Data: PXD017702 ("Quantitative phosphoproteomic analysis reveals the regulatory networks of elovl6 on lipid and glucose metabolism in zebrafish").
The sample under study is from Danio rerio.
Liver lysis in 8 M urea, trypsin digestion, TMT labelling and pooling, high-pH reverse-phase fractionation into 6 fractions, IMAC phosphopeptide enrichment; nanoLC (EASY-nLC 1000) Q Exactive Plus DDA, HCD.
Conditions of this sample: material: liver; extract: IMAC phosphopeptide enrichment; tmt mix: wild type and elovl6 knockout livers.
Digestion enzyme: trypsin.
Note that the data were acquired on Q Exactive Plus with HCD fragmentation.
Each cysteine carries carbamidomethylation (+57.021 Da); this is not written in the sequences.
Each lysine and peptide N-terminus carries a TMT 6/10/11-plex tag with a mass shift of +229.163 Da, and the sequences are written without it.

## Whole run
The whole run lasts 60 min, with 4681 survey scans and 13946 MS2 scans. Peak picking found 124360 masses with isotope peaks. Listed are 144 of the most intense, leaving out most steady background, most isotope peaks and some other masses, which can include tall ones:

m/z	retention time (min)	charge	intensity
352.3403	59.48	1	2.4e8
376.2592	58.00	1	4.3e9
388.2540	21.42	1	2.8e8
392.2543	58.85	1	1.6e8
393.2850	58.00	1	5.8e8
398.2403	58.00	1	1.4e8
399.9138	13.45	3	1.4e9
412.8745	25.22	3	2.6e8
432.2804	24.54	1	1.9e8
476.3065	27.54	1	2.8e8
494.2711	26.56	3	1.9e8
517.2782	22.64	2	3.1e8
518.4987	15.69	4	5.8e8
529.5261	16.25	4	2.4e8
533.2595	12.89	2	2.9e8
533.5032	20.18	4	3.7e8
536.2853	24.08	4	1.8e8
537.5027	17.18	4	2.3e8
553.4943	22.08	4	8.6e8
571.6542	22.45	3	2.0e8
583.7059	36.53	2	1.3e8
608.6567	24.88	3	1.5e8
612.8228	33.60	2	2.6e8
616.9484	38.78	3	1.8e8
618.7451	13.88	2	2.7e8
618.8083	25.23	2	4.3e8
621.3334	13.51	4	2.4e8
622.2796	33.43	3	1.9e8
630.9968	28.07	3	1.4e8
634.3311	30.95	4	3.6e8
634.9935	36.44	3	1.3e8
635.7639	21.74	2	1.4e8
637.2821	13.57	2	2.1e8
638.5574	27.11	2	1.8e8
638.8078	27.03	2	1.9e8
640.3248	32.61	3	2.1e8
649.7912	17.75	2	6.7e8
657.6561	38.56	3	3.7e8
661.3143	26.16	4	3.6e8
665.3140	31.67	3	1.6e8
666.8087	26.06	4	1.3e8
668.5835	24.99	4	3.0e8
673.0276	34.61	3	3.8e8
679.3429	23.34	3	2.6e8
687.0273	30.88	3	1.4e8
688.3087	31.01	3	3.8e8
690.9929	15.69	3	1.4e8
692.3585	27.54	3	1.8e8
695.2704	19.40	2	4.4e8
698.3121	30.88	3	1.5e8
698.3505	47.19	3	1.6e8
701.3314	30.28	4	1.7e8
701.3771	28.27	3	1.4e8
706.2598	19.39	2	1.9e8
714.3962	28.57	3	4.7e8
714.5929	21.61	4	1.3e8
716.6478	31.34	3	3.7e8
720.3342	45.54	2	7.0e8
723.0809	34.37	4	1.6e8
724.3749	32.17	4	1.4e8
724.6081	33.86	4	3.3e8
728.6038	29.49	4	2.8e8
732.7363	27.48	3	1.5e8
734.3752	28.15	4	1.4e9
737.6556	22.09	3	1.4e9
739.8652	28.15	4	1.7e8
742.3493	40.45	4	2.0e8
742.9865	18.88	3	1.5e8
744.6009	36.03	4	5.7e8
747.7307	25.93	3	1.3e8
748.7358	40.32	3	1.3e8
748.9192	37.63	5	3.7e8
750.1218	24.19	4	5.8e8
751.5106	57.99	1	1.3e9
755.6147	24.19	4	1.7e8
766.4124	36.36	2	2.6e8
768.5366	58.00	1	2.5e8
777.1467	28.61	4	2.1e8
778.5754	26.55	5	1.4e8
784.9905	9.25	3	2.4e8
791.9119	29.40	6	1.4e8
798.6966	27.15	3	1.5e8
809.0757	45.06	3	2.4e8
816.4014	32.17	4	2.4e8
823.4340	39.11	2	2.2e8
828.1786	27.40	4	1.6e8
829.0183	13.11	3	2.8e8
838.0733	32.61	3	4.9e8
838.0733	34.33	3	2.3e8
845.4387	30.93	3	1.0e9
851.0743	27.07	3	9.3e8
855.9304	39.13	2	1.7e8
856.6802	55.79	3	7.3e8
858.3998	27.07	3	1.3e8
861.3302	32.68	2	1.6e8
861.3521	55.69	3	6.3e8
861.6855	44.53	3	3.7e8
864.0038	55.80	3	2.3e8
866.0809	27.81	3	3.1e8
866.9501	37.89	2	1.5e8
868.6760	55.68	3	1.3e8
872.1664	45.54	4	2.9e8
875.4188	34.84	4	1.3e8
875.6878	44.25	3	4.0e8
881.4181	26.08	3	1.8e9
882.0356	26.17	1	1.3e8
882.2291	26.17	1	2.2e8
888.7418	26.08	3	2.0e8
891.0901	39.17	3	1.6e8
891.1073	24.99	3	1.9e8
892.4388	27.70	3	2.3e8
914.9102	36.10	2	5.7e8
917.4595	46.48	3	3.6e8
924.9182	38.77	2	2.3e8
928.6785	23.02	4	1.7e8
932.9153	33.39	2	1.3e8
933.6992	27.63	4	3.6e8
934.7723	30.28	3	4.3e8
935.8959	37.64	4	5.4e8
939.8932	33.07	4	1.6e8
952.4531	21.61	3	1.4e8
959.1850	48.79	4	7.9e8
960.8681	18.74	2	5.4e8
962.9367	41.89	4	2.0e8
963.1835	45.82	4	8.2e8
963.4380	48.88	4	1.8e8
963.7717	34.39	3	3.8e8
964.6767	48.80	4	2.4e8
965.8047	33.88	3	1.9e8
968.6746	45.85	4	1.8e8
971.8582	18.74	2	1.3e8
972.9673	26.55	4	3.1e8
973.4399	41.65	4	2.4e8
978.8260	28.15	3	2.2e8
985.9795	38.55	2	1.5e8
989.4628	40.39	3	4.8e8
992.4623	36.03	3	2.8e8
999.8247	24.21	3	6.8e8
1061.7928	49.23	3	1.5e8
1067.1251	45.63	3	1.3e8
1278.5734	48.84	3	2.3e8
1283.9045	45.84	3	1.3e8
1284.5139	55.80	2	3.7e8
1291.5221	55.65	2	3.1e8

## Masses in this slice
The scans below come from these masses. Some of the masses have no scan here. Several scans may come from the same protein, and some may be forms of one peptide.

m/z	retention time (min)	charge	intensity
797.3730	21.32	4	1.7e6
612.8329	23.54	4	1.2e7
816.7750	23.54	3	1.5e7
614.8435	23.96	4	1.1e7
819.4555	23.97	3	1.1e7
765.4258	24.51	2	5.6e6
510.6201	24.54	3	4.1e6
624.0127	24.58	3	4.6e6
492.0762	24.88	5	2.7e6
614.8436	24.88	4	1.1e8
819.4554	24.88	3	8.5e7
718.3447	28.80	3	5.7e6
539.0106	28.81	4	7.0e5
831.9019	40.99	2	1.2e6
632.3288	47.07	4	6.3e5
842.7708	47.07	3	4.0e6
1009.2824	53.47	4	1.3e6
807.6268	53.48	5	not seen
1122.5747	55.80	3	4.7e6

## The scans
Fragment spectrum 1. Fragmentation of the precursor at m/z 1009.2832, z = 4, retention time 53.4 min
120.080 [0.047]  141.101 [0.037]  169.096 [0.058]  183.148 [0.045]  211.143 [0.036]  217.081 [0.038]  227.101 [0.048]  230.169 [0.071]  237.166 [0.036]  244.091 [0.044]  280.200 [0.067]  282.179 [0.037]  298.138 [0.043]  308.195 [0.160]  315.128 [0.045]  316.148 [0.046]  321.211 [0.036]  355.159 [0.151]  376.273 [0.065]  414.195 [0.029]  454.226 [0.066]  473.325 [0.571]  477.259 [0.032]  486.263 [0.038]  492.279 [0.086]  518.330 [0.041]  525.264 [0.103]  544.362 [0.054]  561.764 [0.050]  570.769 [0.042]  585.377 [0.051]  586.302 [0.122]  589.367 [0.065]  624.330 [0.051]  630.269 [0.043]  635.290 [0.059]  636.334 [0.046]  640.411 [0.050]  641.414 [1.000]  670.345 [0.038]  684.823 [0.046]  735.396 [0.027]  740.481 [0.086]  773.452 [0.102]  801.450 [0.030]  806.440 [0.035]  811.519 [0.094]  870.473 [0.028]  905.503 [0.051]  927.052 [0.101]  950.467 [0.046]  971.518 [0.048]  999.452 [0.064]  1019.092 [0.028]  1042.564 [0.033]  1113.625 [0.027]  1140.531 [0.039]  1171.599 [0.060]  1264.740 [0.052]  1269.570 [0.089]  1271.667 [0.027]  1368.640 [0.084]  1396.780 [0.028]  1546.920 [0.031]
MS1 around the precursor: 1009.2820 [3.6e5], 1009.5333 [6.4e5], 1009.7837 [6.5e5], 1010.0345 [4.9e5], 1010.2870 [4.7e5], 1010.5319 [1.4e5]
Identified fragments: 376.27 is y1, 473.33 is y2, 237.17 is y2++, 544.36 is y3, 641.41 is y4, 321.21 is y4++, 740.48 is y5, 811.52 is y6, 1264.74 is y10, 773.45 is y13++, 927.05 is y16++, 1019.09 is y18++, 585.38 is b3, 801.45 is b5, 1140.53 is b8, 1269.57 is b9, 1368.64 is b10, 870.47 is b6-H3PO4, 971.52 is b7-H3PO4, 1042.56 is b8-H3PO4, 1171.60 is b9-H3PO4, 141.10 is AP-CO internal, 169.10 is AP internal, 183.15 is PI-CO internal, 211.14 is PI internal, 217.08 is ES internal, 227.10 is EP internal, 244.09 is NE internal, 282.18 is PLA internal, 298.14 is APE internal, 308.20 is PPI internal, 315.13 is ANE internal, 316.15 is EVS internal, 355.16 is PEQ internal, 414.20 is EVAN internal, 454.23 is PEQV internal, 492.28 is PSPPI internal, 518.33 is PPIPL internal, 525.26 is PEQVA internal, 589.37 is PPIPLA internal, 624.33 is PEQVAV internal, 636.33 is PLAPEQ internal, 230.17 is tag ion
Best candidate: LLESES(+79.97)TAEVSEVANEPSPPIPLAPEQVAVPAPK, 0.85; alternatively LLESEST(+79.97)AEVSEVANEPSPPIPLAPEQVAVPAPK, 0.10

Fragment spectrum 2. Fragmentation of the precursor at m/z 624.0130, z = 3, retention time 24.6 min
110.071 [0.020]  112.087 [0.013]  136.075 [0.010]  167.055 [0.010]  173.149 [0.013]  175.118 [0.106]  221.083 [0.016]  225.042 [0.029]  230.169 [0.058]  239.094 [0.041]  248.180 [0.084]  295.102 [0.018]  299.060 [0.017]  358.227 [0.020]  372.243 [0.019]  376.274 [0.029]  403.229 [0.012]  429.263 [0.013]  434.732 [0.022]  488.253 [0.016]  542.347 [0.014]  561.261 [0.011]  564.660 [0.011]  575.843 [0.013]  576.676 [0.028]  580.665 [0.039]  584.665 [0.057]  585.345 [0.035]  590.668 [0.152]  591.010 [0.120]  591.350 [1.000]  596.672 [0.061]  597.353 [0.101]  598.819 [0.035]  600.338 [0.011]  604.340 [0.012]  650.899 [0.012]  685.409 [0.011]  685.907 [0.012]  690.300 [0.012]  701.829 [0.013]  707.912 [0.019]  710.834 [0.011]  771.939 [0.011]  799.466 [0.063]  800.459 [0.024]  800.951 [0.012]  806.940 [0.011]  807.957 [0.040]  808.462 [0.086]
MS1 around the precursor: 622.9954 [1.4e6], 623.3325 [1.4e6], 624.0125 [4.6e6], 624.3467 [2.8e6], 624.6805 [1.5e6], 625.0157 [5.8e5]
Identified fragments: 175.12 is y1, 403.23 is y3, 358.23 is b1, 429.26 is b2, 542.35 is b3, 650.90 is b8++, 707.91 is y11-H3PO4++, 685.41 is b9-H3PO4++, 799.47 is b11-H3PO4++, 591.35 is prec-H3PO4+++, 112.09 is immonium R-NH3, 230.17 is tag ion, 685.91 is b9-H3PO4++ M+1
Best candidate: QALTTAQKS(+79.97)IDR, 0.85; alternatively QALTT(+79.97)AQKSIDR, 0.05; alternatively QALT(+79.97)TAQKSIDR, 0.05

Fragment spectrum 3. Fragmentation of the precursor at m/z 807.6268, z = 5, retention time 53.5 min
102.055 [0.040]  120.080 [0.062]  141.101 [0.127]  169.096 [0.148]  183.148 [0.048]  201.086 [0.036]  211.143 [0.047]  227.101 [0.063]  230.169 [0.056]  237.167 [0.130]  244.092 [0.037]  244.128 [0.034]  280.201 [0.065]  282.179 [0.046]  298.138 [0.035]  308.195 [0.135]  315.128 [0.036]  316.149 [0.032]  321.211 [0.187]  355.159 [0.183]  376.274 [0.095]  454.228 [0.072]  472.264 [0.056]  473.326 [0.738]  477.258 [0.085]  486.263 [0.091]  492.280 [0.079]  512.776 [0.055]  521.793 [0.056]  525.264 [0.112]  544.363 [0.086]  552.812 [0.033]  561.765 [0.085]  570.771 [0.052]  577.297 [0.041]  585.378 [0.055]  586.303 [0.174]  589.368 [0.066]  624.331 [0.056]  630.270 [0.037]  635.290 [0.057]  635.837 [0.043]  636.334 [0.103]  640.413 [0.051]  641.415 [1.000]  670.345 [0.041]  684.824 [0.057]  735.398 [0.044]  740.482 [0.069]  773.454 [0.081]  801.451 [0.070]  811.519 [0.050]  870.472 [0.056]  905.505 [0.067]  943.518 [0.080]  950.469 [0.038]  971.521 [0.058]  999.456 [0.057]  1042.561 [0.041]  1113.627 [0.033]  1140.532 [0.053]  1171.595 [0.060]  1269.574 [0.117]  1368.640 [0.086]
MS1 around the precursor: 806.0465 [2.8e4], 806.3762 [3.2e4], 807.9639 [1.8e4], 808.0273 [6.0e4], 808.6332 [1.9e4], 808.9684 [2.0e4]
The same neutral mass as scan 1, at another charge and at about the same time. Shared peaks include scan 1's y2, y2++, y3, y4, y4++, y5, y6 and y13++.
Identified fragments: 376.27 is y1, 473.33 is y2, 237.17 is y2++, 544.36 is y3, 641.42 is y4, 321.21 is y4++, 740.48 is y5, 811.52 is y6, 773.45 is y13++, 585.38 is b3, 801.45 is b5, 1140.53 is b8, 1269.57 is b9, 1368.64 is b10, 870.47 is b6-H3PO4, 971.52 is b7-H3PO4, 1042.56 is b8-H3PO4, 1171.60 is b9-H3PO4, 141.10 is AP-CO internal, 169.10 is AP internal, 183.15 is PI-CO internal, 201.09 is AE internal, 211.14 is PI internal, 227.10 is EP internal, 244.09 is NE internal, 282.18 is PLA internal, 298.14 is APE internal, 308.20 is PPI internal, 315.13 is ANE internal, 316.15 is EVS internal, 355.16 is PEQ internal, 454.23 is PEQV internal, 492.28 is PSPPI internal, 525.26 is PEQVA internal, 589.37 is PPIPLA internal, 624.33 is PEQVAV internal, 636.33 is PLAPEQ internal, 102.06 is immonium E, 230.17 is tag ion
Best candidate: LLESES(+79.97)TAEVSEVANEPSPPIPLAPEQVAVPAPK, 0.80; alternatively LLESEST(+79.97)AEVSEVANEPSPPIPLAPEQVAVPAPK, 0.05; alternatively something unlisted, 0.15

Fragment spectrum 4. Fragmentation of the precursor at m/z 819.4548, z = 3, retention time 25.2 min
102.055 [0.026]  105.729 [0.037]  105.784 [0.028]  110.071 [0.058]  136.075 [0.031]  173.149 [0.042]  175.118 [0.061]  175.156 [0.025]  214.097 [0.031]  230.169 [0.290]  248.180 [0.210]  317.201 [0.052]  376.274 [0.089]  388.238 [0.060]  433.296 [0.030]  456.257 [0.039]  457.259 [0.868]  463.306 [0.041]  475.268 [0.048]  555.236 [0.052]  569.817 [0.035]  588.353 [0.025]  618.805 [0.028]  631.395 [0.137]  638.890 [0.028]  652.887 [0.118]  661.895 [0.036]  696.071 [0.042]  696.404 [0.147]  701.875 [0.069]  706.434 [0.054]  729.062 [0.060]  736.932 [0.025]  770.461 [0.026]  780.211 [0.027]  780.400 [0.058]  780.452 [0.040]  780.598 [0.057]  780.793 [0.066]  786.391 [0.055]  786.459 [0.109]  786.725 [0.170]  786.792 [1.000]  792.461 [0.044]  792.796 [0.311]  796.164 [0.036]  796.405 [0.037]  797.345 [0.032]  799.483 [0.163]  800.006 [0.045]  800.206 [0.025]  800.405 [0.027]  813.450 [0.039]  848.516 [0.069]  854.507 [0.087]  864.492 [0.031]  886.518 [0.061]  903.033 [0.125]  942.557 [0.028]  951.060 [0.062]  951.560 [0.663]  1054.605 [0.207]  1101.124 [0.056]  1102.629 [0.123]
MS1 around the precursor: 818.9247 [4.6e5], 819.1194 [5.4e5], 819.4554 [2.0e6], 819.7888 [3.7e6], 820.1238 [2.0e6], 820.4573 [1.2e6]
Identified fragments: 376.27 is y1, 463.31 is y2, 631.40 is y4, 799.48 is y6, 886.52 is y7, 1054.61 is y9, 706.43 is y10++, 770.46 is y11++, 854.51 is y13++, 903.03 is y14++, 951.56 is y15++, 317.20 is b1, 388.24 is b2, 555.24 is b3, 701.88 is b9++, 942.56 is y15-H2O++, 457.26 is b3-H3PO4, 652.89 is b9-H3PO4++, 736.93 is b11-H3PO4++, 780.45 is b12-H3PO4++, 864.49 is b14-H3PO4++, 786.79 is prec-H3PO4+++, 813.45 is prec-H2O+++, 848.52 is PPPAQK internal, 230.17 is tag ion
Best candidate: SAS(+79.97)PPPAQKPASPAPASK, 0.99

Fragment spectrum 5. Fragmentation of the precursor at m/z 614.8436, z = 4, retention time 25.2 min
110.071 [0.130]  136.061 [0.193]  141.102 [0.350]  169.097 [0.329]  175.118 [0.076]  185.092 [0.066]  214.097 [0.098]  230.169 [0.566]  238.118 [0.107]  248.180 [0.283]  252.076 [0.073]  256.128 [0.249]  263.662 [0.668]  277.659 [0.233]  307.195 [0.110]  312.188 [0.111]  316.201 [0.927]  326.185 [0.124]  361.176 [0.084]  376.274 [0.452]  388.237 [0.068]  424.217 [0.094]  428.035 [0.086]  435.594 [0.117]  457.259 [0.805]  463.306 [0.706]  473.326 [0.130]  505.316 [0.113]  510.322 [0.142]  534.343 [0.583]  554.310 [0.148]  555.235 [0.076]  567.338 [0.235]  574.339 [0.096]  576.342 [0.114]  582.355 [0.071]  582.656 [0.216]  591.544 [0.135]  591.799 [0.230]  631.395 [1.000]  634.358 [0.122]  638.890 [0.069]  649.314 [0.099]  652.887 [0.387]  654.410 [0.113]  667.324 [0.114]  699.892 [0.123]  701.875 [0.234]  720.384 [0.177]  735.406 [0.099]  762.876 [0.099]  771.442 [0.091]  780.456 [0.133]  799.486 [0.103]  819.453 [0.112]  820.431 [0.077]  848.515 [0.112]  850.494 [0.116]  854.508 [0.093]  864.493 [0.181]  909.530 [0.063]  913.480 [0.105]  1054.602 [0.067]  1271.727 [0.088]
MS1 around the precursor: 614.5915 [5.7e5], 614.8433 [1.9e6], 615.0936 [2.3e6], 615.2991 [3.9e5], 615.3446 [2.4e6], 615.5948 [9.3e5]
The same neutral mass as scan 4, in a different charge state and at about the same time. Recurring here: that scan's b3, b9++, y1, y2, y4, y6, y9 and y13++.
Identified fragments: 376.27 is y1, 463.31 is y2, 534.34 is y3, 631.40 is y4, 316.20 is y4++, 799.49 is y6, 1054.60 is y9, 854.51 is y13++, 388.24 is b2, 555.24 is b3, 701.88 is b9++, 913.48 is b14++, 307.20 is y4-H2O++, 457.26 is b3-H3PO4, 554.31 is b4-H3PO4, 819.45 is b7-H3PO4, 652.89 is b9-H3PO4++, 820.43 is b12-H2O++, 864.49 is b14-H3PO4++, 141.10 is PA-CO internal, 169.10 is PA internal, 185.09 is SP internal, 238.12 is PAS-H2O internal, 256.13 is PAS internal, 424.22 is PASPA internal, 654.41 is PAQK internal, 848.52 is PPPAQK internal, 230.17 is tag ion
Best candidate: SAS(+79.97)PPPAQKPASPAPASK, 0.98

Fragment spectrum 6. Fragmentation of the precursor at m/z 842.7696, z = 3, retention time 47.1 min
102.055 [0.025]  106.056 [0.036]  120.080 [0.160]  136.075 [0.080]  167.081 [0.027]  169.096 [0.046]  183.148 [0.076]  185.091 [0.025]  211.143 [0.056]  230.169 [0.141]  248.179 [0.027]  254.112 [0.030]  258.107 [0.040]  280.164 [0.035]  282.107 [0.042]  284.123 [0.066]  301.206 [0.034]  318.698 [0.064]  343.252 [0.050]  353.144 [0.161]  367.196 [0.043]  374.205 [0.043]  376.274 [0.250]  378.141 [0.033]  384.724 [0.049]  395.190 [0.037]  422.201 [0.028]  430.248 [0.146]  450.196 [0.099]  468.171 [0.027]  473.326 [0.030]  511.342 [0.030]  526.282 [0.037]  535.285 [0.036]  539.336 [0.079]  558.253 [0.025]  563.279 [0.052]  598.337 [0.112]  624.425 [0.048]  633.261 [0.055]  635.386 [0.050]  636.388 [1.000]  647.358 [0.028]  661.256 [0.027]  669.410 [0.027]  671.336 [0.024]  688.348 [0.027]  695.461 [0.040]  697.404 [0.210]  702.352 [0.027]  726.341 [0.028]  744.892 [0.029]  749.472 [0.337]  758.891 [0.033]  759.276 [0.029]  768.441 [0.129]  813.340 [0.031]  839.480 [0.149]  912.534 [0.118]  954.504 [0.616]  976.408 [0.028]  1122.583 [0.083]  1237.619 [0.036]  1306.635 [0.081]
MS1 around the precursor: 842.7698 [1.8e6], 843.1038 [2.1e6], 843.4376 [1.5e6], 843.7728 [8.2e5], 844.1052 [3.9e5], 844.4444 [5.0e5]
Identified fragments: 376.27 is y1, 539.34 is y2, 636.39 is y3, 318.70 is y3++, 749.47 is y4, 912.53 is y5, 301.21 is b1, 430.25 is b2, 598.34 is b4, 697.40 is b5, 768.44 is b6, 839.48 is b7, 954.50 is b8, 1122.58 is b10, 1237.62 is b11, 1306.64 is b12-H3PO4, 669.41 is a5, 169.10 is PA internal, 183.15 is PL-CO internal, 211.14 is PL internal, 258.11 is AAD internal, 284.12 is ADP internal, 374.21 is PLY internal, 378.14 is S(+79.97)PL internal, 661.26 is PADS(+79.97)PL internal, 102.06 is immonium E, 136.08 is immonium Y, 230.17 is tag ion
Best candidate: AEPAVAADPADS(+79.97)PLYLPYK, 0.99

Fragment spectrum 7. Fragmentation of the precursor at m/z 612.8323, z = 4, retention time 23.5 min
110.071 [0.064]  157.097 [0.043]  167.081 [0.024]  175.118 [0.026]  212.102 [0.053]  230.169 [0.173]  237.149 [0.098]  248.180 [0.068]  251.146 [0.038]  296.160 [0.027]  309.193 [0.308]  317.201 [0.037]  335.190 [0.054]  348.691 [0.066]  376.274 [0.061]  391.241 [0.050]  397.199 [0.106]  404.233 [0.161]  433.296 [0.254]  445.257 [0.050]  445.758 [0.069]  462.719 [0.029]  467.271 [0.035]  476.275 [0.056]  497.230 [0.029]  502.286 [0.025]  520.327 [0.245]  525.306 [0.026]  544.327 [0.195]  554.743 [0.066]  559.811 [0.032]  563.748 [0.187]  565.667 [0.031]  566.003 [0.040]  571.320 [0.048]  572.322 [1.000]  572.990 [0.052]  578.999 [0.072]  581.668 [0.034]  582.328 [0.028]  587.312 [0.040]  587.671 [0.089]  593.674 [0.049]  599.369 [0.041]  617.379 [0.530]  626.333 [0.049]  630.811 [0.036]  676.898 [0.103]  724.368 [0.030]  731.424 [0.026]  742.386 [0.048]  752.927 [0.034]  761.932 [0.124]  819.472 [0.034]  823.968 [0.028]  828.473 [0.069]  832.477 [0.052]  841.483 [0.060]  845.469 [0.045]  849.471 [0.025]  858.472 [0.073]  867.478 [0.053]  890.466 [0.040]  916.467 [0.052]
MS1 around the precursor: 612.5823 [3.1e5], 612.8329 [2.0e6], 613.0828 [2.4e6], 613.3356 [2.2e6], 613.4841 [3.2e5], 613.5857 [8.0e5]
Identified fragments: 376.27 is y1, 433.30 is y2, 520.33 is y3, 617.38 is y4, 309.19 is y4++, 731.42 is y5, 828.47 is y6, 890.47 is y12++, 626.33 is y13+++, 317.20 is b1, 404.23 is b2, 572.32 is b4, 867.48 is b7, 676.90 is b9++, 916.47 is b13++, 599.37 is y4-H2O, 841.48 is y12-H3PO4++, 849.47 is b7-H2O, 761.93 is b11-H3PO4++, 544.33 is a4, 212.10 is PN internal, 296.16 is PPT internal, 230.17 is tag ion
Best candidate: SSPAPPTQKTS(+79.97)PNPSGK, 0.85; alternatively SSPAPPTQKT(+79.97)SPNPSGK, 0.10

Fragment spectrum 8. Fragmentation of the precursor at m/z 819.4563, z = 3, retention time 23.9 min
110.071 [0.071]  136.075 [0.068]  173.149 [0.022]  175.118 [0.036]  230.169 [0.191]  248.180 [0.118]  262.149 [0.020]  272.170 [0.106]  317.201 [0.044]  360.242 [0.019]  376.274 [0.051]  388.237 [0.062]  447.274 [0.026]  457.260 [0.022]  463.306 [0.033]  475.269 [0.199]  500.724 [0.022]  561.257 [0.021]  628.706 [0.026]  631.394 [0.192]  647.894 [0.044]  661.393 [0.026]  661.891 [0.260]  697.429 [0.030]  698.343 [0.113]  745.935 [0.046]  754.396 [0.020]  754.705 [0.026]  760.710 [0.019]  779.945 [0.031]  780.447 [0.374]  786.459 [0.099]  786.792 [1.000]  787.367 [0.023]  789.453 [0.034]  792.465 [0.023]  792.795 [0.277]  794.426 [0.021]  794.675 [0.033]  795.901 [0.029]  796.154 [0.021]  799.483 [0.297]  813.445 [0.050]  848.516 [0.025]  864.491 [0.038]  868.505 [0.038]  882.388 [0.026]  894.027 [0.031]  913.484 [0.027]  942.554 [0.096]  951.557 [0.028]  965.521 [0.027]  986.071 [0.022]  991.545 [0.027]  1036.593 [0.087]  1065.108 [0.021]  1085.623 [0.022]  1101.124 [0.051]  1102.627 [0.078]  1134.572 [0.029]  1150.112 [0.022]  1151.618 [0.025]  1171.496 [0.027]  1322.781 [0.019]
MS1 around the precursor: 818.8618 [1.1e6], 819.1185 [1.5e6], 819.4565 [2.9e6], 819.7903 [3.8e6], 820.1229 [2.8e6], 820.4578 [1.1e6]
Same neutral mass as scan 5, at another charge. A modification may sit on another residue here, which would move the fragments between the two sites. Shared peaks include scan 5's b2, b14++, y1, y2, y4 and y6.
Identified fragments: 376.27 is y1, 463.31 is y2, 631.39 is y4, 799.48 is y6, 1134.57 is y9, 991.55 is y15++, 317.20 is b1, 388.24 is b2, 475.27 is b3, 965.52 is b8, 1322.78 is b9, 661.89 is b9++, 745.94 is b11++, 913.48 is b14++, 868.51 is y7-H3PO4, 1036.59 is y9-H3PO4, 697.43 is y10-H3PO4++, 894.03 is y14-H3PO4++, 942.55 is y15-H3PO4++, 986.07 is y16-H3PO4++, 457.26 is b3-H2O, 780.45 is b12-H3PO4++, 864.49 is b14-H3PO4++, 360.24 is a2, 447.27 is a3, 786.79 is prec-H3PO4+++, 813.45 is prec-H2O+++, 848.52 is PPPAQK internal, 230.17 is tag ion
Best candidate: SASPPPAQKPAS(+79.97)PAPASK, 0.99

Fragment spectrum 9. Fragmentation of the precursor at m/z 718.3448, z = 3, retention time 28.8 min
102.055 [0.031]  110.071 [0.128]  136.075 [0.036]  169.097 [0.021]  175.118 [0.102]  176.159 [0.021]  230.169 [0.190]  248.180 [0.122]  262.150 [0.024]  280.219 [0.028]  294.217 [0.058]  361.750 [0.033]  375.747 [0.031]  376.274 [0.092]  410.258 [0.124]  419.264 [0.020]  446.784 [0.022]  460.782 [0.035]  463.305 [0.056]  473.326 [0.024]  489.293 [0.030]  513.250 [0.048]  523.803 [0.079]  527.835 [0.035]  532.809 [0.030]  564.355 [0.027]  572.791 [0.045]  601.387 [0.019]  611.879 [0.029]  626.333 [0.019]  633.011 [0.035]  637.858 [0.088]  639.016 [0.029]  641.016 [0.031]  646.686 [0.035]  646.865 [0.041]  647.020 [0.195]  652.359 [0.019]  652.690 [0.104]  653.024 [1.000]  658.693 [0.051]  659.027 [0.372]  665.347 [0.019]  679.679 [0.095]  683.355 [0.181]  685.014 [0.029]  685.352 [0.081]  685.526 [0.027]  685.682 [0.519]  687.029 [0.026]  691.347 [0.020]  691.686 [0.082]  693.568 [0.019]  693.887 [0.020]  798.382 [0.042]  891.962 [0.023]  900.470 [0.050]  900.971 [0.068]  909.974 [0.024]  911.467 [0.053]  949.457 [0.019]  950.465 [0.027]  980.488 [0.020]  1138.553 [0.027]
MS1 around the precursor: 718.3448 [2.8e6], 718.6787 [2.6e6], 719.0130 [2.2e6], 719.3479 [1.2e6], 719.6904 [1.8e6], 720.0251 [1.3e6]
Identified fragments: 175.12 is y1, 262.15 is y2, 513.25 is y5, 626.33 is y6, 683.36 is y7, 798.38 is y8, 911.47 is y9, 294.22 is b1++, 375.75 is b2++, 419.26 is b3++, 665.35 is y7-H2O, 980.49 is y10-H3PO4, 410.26 is b3-H2O++, 460.78 is b4-H3PO4++, 489.29 is b5-H3PO4++, 572.79 is b6-H3PO4++, 685.68 is prec-H3PO4+++, 110.07 is immonium H, 136.08 is immonium Y, 230.17 is tag ion
Best candidate: KYST(+79.97)GS(+79.97)LN(+0.98)GLGGHSR, 0.90

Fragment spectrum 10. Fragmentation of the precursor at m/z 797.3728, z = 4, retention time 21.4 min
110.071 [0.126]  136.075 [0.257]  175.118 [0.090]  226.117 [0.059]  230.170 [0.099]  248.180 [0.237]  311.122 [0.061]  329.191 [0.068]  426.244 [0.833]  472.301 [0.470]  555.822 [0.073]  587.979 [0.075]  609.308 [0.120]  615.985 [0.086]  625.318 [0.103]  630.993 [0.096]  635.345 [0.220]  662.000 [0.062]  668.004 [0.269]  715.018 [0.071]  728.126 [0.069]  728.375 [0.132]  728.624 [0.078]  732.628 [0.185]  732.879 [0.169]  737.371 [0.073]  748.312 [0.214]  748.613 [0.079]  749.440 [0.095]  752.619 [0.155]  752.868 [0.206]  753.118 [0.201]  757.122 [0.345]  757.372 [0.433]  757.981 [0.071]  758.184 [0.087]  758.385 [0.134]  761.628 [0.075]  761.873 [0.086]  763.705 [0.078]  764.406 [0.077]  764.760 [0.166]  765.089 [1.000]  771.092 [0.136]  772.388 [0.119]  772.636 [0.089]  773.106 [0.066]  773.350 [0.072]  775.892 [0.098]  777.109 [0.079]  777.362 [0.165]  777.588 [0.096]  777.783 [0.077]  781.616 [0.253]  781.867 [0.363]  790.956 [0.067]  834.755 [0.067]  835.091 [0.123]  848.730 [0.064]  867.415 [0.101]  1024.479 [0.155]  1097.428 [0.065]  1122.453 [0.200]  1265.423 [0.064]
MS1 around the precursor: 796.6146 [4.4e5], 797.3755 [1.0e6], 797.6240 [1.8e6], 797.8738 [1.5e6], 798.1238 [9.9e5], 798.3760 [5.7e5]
Identified fragments: none
Best candidate: none found

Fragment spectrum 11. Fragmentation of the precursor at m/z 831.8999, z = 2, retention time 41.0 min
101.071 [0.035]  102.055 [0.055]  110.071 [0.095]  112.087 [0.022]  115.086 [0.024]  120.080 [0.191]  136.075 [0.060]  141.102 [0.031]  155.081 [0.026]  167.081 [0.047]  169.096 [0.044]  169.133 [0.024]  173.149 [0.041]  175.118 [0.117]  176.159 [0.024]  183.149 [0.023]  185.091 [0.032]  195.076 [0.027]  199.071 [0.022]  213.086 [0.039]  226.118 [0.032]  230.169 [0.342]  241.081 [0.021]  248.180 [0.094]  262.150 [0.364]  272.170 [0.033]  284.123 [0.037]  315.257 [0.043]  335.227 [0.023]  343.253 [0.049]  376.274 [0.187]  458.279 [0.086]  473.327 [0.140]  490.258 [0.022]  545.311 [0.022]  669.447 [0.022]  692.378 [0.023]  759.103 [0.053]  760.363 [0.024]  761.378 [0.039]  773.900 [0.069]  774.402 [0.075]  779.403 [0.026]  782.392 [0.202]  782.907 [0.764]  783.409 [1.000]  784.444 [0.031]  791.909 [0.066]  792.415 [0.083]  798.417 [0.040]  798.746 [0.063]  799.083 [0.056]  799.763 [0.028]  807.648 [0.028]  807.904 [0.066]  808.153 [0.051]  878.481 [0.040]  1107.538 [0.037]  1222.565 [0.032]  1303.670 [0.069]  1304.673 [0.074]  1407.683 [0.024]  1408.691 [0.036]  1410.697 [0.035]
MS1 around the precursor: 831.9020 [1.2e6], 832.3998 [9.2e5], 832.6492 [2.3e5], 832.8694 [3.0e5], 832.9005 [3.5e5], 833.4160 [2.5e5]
Identified fragments: 175.12 is y1, 262.15 is y2, 490.26 is y4, 343.25 is b1, 458.28 is b2, 545.31 is b3, 692.38 is b4, 779.40 is b5, 878.48 is b6, 1107.54 is y10-H3PO4, 1222.57 is y11-H3PO4, 1303.67 is b10-H3PO4, 315.26 is a1, 782.91 is prec-H3PO4++, 101.07 is immonium Q, 112.09 is immonium R-NH3, 120.08 is immonium F, 230.17 is tag ion, 783.41 is prec-H3PO4++ M+1, 1304.67 is b10-H3PO4 M+1
Best candidate: IDSFSVQS(+79.97)LDSR, 0.98

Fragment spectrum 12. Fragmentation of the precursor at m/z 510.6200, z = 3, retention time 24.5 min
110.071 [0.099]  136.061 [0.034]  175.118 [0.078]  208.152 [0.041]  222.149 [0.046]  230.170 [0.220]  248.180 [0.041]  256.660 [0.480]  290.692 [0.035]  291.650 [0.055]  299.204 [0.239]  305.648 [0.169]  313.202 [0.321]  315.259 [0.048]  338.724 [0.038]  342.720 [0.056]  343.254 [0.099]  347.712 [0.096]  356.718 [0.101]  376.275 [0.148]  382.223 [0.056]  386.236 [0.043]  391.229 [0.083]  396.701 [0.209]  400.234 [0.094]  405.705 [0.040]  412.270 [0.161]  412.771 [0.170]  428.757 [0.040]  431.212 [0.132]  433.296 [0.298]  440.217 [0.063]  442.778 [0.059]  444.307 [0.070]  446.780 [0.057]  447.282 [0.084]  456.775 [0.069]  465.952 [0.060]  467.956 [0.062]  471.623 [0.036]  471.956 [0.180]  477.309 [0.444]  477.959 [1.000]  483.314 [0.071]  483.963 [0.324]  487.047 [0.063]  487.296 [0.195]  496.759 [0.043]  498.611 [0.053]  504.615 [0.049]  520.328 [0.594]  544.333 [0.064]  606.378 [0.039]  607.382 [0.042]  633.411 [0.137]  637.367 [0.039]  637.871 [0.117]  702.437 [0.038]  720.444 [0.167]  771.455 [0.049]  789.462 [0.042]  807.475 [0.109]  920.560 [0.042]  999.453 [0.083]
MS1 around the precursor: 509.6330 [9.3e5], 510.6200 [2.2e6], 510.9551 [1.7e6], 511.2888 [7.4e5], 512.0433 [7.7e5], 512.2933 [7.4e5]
Identified fragments: 376.28 is y1, 433.30 is y2, 520.33 is y3, 633.41 is y4, 720.44 is y5, 807.48 is y6, 920.56 is y7, 222.15 is b2++, 305.65 is b3++, 405.71 is b5++, 702.44 is y5-H2O, 789.46 is y6-H2O, 256.66 is b3-H3PO4++, 313.20 is b4-H3PO4++, 356.72 is b5-H3PO4++, 396.70 is b5-H2O++, 400.23 is b6-H3PO4++, 440.22 is b6-H2O++, 456.78 is b7-H3PO4++, 496.76 is b7-H2O++, 477.96 is prec-H3PO4+++, 504.62 is prec-H2O+++, 230.17 is tag ion
Best candidate: RGS(+79.97)ISSLSGK, 0.99

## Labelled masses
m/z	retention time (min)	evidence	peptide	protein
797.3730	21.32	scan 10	no label	-
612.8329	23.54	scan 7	SSPAPPTQKTS(+79.97)PNPSGK (site uncertain)	rrbp1a
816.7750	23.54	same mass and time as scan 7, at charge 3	SSPAPPTQKTS(+79.97)PNPSGK (site uncertain)	rrbp1a
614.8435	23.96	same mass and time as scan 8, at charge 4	SASPPPAQKPAS(+79.97)PAPASK	rrbp1a
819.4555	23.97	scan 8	SASPPPAQKPAS(+79.97)PAPASK	rrbp1a
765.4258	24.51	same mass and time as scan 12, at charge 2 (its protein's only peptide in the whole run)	RGS(+79.97)ISSLSGK	phldb2a (rests on one peptide)
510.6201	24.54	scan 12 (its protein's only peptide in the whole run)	RGS(+79.97)ISSLSGK	phldb2a (rests on one peptide)
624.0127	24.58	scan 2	QALTTAQKS(+79.97)IDR (site uncertain)	tmf1
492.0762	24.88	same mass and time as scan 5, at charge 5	SAS(+79.97)PPPAQKPASPAPASK	rrbp1a
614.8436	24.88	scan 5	SAS(+79.97)PPPAQKPASPAPASK	rrbp1a
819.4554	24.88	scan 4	SAS(+79.97)PPPAQKPASPAPASK	rrbp1a
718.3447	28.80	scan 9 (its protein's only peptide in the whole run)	KYST(+79.97)GS(+79.97)LN(+0.98)GLGGHSR	phldb2a (rests on one peptide)
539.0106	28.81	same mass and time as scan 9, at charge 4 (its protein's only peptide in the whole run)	KYST(+79.97)GS(+79.97)LN(+0.98)GLGGHSR	phldb2a (rests on one peptide)
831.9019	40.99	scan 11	IDSFSVQS(+79.97)LDSR	tmf1
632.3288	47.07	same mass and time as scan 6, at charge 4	AEPAVAADPADS(+79.97)PLYLPYK	rrbp1a
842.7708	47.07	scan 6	AEPAVAADPADS(+79.97)PLYLPYK	rrbp1a
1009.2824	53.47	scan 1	LLESES(+79.97)TAEVSEVANEPSPPIPLAPEQVAVPAPK (site uncertain)	rrbp1a
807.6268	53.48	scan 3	LLESES(+79.97)TAEVSEVANEPSPPIPLAPEQVAVPAPK (site uncertain)	rrbp1a
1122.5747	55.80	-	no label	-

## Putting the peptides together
- Scans 1, 3, 4, 5, 6, 7 and 8: 4 peptides of Ribosome-binding protein 1a (rrbp1a, B8A4D7). These scans cover residues 84-117, 197-213, 215-232 and 492-510 of its 1336 residues.
- Scans 2 and 11: 2 peptides of TATA element modulatory factor (tmf1, F1REB9). These scans cover residues 15-26 and 353-364 of its 1135 residues.
- Scans 9 and 12: 2 peptides of Pleckstrin homology-like domain family B member 2 isoform X1 (phldb2a, A0AC58GN56). These scans cover residues 333-347 and 431-440 of its 1212 residues.